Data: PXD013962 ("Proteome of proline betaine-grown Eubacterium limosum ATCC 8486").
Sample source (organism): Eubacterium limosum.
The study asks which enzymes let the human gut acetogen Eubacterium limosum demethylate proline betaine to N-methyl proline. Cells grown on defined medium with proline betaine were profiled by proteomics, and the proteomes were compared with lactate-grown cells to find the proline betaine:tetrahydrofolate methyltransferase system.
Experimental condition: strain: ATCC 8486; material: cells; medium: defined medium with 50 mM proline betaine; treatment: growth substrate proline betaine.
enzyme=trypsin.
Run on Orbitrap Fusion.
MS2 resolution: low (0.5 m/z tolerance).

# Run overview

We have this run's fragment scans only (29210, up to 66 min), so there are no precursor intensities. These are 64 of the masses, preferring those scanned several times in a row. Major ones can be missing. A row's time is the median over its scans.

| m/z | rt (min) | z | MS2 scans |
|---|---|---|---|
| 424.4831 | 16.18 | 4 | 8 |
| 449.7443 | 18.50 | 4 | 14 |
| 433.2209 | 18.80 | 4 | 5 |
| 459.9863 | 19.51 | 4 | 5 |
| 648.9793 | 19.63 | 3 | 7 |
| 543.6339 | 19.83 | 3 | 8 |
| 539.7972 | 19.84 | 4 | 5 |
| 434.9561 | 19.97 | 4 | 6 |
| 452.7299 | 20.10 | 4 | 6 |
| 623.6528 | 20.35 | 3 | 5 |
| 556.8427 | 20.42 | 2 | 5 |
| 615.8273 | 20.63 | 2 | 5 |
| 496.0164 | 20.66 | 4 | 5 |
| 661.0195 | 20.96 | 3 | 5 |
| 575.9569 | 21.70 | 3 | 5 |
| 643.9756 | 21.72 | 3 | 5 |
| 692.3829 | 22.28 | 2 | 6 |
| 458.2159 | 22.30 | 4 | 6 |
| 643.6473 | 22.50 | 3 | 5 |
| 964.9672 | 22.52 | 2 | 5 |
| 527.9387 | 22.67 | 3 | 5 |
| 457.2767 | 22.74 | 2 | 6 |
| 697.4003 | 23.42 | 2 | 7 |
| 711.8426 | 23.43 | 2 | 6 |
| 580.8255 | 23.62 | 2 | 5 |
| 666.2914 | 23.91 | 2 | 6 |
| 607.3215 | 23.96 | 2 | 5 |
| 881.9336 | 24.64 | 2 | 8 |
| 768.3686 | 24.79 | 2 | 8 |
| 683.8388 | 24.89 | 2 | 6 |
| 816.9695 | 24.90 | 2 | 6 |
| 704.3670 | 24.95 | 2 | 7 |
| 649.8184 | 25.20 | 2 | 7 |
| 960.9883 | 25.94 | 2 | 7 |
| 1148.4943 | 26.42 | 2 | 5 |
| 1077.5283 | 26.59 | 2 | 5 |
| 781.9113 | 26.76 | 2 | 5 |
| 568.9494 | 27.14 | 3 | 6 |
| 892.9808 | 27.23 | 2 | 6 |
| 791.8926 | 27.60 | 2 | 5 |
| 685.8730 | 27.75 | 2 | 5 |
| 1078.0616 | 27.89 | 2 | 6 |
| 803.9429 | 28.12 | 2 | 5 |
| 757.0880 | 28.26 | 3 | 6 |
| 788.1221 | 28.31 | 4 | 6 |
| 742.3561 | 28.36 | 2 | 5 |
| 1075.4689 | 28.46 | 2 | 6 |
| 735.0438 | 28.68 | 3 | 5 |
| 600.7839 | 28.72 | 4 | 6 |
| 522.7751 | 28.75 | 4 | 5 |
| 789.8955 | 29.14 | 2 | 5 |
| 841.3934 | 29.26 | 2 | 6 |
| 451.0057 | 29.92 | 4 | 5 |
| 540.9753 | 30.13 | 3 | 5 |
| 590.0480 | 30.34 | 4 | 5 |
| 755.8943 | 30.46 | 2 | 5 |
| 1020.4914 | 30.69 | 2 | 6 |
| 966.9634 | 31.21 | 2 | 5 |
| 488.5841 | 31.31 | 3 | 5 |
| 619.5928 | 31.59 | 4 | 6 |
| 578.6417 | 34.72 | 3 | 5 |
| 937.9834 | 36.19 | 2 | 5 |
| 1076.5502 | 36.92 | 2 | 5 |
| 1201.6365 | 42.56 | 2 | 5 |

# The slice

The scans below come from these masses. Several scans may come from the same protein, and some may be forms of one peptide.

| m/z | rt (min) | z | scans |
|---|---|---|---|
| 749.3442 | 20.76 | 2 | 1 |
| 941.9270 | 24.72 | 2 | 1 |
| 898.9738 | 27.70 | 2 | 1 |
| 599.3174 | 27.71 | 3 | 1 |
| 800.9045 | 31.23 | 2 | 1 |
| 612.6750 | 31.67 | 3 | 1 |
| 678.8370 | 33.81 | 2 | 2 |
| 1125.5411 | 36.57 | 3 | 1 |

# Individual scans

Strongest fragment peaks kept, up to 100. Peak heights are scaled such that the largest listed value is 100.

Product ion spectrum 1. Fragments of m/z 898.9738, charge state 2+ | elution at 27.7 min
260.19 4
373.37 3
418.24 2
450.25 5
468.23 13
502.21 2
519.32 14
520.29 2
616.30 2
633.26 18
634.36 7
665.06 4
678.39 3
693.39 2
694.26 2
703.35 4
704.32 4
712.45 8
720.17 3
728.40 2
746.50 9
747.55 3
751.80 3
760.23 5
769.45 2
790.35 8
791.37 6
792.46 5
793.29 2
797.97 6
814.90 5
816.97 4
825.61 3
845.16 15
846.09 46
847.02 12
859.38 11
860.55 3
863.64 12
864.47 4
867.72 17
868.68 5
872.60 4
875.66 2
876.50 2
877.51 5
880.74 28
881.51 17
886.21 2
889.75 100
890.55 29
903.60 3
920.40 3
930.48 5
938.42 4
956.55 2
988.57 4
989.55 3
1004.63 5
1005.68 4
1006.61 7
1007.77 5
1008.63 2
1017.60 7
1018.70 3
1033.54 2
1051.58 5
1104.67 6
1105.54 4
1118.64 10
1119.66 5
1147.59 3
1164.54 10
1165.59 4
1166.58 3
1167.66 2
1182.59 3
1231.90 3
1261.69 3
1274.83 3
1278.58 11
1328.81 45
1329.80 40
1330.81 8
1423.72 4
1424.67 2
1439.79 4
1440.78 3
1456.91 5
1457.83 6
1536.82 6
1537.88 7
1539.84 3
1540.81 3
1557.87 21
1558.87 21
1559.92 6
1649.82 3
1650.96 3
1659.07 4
Best candidate: HTTQPINTIC[+57.0215]QEILK selected as M+1
P(correct): 99%
Protein: Serine/threonine protein phosphatase (B2M23_07915, A0AAC9W294)
Fragment ions:
260.19	y2
373.37	y3
790.35	y6
903.60	y7
1004.63	y8
1118.64	y9
1328.81	y11
1456.91	y12
1557.87	y13
1659.07	y14
468.23	b4
678.39	b6
792.46	b7
1006.61	b9
1166.58	b10
1423.72	b12
712.45	b12^2
1536.82	b13
1649.82	b14
1439.79	y12-NH3
1539.84	y13-H2O
450.25	b4-H2O
988.57	b9-H2O
889.75	precursor-H2O^2
793.29	b7 13C
1005.68	y8 13C
1007.77	b9 13C
1119.66	y9 13C
1167.66	b10 13C
1329.80	y11 13C
1424.67	b12 13C
1440.78	y12-NH3 13C
1457.83	y12 13C
1537.88	b13 13C
1558.87	y13 13C
1650.96	b14 13C

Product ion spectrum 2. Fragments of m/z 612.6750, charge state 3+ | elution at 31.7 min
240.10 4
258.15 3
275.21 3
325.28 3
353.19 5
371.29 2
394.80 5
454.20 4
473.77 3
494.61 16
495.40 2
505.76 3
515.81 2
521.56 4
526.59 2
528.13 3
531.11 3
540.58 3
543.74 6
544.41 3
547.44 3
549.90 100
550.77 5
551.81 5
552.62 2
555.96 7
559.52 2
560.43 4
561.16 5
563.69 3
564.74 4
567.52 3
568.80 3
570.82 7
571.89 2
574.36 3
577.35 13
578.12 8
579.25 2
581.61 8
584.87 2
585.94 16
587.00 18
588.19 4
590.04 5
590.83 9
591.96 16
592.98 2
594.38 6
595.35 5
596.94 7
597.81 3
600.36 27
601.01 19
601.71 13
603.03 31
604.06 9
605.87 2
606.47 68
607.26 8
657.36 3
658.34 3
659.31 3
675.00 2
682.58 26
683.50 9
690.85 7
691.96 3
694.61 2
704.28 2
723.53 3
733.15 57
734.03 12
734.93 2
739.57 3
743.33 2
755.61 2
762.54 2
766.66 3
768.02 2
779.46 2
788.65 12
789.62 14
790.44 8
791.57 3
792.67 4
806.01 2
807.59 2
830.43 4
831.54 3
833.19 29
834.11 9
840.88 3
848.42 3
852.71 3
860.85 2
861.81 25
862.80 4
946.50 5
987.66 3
Best candidate: unknown

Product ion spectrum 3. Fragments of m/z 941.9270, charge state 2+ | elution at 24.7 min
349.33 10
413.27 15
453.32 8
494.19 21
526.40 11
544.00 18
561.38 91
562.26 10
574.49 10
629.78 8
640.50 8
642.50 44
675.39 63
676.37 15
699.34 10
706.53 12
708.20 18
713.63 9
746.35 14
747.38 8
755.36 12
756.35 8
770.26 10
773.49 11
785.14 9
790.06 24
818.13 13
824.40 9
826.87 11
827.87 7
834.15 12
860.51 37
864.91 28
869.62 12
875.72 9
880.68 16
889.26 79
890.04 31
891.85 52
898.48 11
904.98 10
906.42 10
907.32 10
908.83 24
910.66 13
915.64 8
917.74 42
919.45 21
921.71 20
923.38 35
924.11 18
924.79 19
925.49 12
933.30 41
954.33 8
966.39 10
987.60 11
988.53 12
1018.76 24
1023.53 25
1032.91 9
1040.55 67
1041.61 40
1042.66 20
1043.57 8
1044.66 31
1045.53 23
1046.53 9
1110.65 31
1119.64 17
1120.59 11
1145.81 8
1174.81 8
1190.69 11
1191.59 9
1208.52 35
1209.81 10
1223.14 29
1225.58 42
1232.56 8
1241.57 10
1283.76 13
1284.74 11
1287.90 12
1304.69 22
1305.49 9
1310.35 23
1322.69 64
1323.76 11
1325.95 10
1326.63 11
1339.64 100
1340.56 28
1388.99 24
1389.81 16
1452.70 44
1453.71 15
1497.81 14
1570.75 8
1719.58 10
Best candidate: ETTVINDSYNANPDAMK
P(correct): 99%
Protein: UDP-N-acetylmuramoyl-tripeptide--D-alanyl-D-alanine ligase (murF, A0ABT5ULY1)
Fragment ions:
349.33	y3
561.38	y5
675.39	y6
746.35	y7
860.51	y8
1110.65	y10
1225.58	y11
1339.64	y12
1452.70	y13
773.49	b7
1322.69	b12
413.27	b4-H2O
526.40	b5-H2O
640.50	b6-H2O
755.36	b7-H2O
1119.64	b10-H2O
1190.69	b11-H2O
1304.69	b12-H2O
1023.53	y9 or b9
1208.52	b11 or y11-NH3
933.30	precursor-H2O^2
562.26	y5 13C
676.37	y6 13C
747.38	y7 13C
1305.49	b12-H2O 13C
1323.76	b12 13C
1340.56	y12 13C
1453.71	y13 13C

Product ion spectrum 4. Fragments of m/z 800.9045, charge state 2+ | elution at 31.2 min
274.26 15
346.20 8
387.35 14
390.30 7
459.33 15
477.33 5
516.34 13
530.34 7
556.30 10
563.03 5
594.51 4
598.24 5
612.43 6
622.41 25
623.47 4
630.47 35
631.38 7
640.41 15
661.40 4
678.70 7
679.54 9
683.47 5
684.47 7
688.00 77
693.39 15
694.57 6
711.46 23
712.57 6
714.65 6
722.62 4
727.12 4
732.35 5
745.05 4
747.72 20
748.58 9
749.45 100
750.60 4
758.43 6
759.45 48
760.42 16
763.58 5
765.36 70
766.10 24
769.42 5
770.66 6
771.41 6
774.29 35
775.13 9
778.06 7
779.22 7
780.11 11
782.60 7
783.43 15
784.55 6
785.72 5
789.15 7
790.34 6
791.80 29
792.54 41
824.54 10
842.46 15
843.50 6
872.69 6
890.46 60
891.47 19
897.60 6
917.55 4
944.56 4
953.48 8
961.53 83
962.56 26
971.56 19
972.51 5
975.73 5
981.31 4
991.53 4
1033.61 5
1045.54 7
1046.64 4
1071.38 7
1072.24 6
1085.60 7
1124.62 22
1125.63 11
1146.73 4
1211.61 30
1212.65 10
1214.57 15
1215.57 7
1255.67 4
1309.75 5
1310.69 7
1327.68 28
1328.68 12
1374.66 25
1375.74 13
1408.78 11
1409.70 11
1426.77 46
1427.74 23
Best candidate: LIYSYAMENELVR
P(correct): 99%
Protein: Serine/threonine protein phosphatase (B2M23_07915, A0AAC9W294)
Fragment ions:
274.26	y2
387.35	y3
516.34	y4
630.47	y5
759.45	y6
890.46	y7
961.53	y8
1124.62	y9
1211.61	y10
1374.66	y11
688.00	y11^2
390.30	b3
477.33	b4
640.41	b5
711.46	b6
842.46	b7
971.56	b8
1085.60	b9
1214.57	b10
1327.68	b11
1426.77	b12
944.56	y8-NH3
459.33	b4-H2O
622.41	b5-H2O
693.39	b6-H2O
824.54	b7-H2O
953.48	b8-H2O
1309.75	b11-H2O
1310.69	b11-NH3
1408.78	b12-H2O
1409.70	b12-NH3
683.47	a6
791.80	precursor-H2O^2
623.47	b5-H2O 13C
631.38	y5 13C
694.57	b6-H2O 13C
712.57	b6 13C
760.42	y6 13C
843.50	b7 13C
891.47	y7 13C
962.56	y8 13C
972.51	b8 13C
1125.63	y9 13C
1212.65	y10 13C
1215.57	b10 13C
1328.68	b11 13C
1375.74	y11 13C
1427.74	b12 13C

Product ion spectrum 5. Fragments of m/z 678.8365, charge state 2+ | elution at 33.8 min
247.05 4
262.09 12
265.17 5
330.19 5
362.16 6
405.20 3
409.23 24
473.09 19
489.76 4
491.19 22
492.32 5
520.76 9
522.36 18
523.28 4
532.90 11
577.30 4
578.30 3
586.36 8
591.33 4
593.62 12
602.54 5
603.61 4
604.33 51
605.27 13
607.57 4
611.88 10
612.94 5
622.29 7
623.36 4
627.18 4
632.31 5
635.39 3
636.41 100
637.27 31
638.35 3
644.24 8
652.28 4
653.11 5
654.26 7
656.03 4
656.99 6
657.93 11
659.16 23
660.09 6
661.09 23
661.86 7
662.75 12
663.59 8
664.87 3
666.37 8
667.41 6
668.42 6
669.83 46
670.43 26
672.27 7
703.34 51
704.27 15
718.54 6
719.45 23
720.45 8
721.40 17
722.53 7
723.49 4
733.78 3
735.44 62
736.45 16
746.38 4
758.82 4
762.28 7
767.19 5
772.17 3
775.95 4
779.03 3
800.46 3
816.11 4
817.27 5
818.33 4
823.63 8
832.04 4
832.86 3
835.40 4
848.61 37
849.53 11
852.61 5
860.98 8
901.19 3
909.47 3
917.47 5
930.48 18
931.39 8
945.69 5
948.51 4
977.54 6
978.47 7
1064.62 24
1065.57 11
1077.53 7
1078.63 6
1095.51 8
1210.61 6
Best candidate: EYSELVNLFDK
P(correct): 99%
Protein: Serine/threonine protein phosphatase (B2M23_07915, A0AAC9W294)
Fragment ions:
262.09	y2
409.23	y3
522.36	y4
636.41	y5
735.44	y6
848.61	y7
977.54	y8
1064.62	y9
532.90	y9^2
622.29	b5
721.40	b6
835.40	b7
948.51	b8
1095.51	b9
362.16	b3-H2O
491.19	b4-H2O
604.33	b5-H2O
703.34	b6-H2O
930.48	b8-H2O
1077.53	b9-H2O
265.17	a2
669.83	precursor-H2O^2
492.32	b4-H2O 13C
523.28	y4 13C
605.27	b5-H2O 13C
637.27	y5 13C
704.27	b6-H2O 13C
722.53	b6 13C
736.45	y6 13C
849.53	y7 13C
931.39	b8-H2O 13C
1065.57	y9 13C

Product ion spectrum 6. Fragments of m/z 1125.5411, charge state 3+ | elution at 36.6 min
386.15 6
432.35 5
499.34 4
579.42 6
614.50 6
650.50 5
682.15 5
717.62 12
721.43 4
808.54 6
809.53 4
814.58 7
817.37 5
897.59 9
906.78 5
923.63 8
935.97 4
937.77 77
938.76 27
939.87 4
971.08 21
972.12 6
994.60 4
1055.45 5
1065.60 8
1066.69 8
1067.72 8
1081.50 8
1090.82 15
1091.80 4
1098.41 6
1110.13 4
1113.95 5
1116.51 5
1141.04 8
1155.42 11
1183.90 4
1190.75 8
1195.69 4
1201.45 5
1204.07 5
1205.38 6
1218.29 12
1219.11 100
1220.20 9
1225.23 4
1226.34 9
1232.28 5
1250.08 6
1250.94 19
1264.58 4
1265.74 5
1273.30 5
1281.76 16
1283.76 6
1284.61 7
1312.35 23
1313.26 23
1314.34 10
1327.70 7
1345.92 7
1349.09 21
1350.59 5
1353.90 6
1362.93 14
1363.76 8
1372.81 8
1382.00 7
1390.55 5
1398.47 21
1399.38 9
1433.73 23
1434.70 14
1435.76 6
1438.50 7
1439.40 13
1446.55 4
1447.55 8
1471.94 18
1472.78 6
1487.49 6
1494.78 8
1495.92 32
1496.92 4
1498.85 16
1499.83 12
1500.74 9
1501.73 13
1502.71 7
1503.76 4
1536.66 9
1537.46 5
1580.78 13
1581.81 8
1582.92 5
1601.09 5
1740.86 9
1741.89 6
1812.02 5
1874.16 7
Best candidate: unknown

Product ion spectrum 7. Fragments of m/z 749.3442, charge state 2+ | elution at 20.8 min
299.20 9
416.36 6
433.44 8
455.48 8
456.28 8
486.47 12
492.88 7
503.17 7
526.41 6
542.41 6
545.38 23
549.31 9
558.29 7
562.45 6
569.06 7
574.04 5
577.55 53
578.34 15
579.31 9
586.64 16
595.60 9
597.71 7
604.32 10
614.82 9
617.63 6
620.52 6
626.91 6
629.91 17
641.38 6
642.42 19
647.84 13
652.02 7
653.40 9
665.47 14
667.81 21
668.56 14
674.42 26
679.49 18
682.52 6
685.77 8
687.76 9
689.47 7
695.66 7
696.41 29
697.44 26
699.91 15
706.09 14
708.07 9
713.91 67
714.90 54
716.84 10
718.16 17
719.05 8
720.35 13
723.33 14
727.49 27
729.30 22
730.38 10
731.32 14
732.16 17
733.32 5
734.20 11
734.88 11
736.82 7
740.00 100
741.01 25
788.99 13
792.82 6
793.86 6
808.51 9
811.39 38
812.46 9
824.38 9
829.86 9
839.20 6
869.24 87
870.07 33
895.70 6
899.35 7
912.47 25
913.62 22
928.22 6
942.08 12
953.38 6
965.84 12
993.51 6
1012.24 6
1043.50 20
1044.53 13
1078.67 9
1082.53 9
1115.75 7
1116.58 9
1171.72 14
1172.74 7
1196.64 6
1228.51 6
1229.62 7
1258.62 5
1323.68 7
Best candidate: YYQMTHEEIQR
P(correct): 99%
Protein: UDP-N-acetylmuramoyl-tripeptide--D-alanyl-D-alanine ligase (murF, A0ABT5ULY1)
Fragment ions:
416.36	y3
545.38	y4
674.42	y5
811.39	y6
912.47	y7
1043.50	y8
1171.72	y9
667.81	y10^2
824.38	b6
953.38	b7
1082.53	b8
1323.68	b10
577.55	y9-H2O^2
299.20	a2
558.29	a4
740.00	precursor-H2O^2
812.46	y6 13C
1044.53	y8 13C
1172.74	y9 13C

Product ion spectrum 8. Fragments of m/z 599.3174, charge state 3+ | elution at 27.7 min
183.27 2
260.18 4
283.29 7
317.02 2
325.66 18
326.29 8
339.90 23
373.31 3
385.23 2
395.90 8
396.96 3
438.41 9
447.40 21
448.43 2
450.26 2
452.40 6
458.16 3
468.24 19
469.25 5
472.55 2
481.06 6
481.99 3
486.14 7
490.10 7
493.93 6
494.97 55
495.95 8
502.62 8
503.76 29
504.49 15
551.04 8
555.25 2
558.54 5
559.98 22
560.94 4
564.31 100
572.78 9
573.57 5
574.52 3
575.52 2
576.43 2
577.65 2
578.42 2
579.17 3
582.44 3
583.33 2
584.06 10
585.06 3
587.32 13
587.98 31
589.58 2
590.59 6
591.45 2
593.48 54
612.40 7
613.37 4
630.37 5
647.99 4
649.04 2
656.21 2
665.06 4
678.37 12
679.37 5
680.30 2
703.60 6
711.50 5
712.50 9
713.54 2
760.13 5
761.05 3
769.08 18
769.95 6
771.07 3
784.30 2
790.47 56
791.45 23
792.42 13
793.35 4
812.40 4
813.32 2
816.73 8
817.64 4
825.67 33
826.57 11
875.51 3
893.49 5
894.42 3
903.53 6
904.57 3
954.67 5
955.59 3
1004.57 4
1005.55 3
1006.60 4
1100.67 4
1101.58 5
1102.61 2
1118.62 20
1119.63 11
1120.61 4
Best candidate: HTTQPINTIC[+57.0215]QEILK
P(correct): 99%
Protein: Serine/threonine protein phosphatase (B2M23_07915, A0AAC9W294)
Fragment ions:
260.18	y2
373.31	y3
630.37	y5
790.47	y6
395.90	y6^2
903.53	y7
452.40	y7^2
1004.57	y8
502.62	y8^2
1118.62	y9
559.98	y9^2
665.06	y11^2
468.24	b4
678.37	b6
339.90	b6^2
893.49	b8
447.40	b8^2
1006.60	b9
503.76	b9^2
584.06	b10^2
712.50	b12^2
769.08	b13^2
825.67	b14^2
612.40	y5-H2O
450.26	b4-H2O
438.41	b8-H2O^2
494.97	b9-H2O^2
593.48	precursor-H2O^3
469.25	b4 13C
679.37	b6 13C
791.45	y6 13C
894.42	b8 13C
904.57	y7 13C
1005.55	y8 13C
1119.63	y9 13C

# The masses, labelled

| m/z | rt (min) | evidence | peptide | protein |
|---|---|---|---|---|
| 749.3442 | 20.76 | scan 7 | YYQMTHEEIQR | murF |
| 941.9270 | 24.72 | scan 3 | ETTVINDSYNANPDAMK | murF |
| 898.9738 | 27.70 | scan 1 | HTTQPINTIC[+57.0215]QEILK selected as M+1 | Serine/threonine protein phosphatase (A0AAC9W294) |
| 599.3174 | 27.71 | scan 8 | HTTQPINTIC[+57.0215]QEILK | Serine/threonine protein phosphatase (A0AAC9W294) |
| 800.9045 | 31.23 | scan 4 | LIYSYAMENELVR | Serine/threonine protein phosphatase (A0AAC9W294) |
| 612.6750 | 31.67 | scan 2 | unlabelled | - |
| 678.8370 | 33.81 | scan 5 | EYSELVNLFDK | Serine/threonine protein phosphatase (A0AAC9W294) |
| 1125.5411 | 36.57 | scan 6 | unlabelled | - |

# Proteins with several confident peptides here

- Scans 1, 4, 5 and 8: 3 peptides of Serine/threonine protein phosphatase (B2M23_07915, A0AAC9W294). These scans cover residues 13-23, 97-109 and 227-241 of its 265 residues.
- Scans 3 and 7: 2 peptides of UDP-N-acetylmuramoyl-tripeptide--D-alanyl-D-alanine ligase (murF, A0ABT5ULY1). These scans cover residues 296-306 and 325-341 of its 453 residues.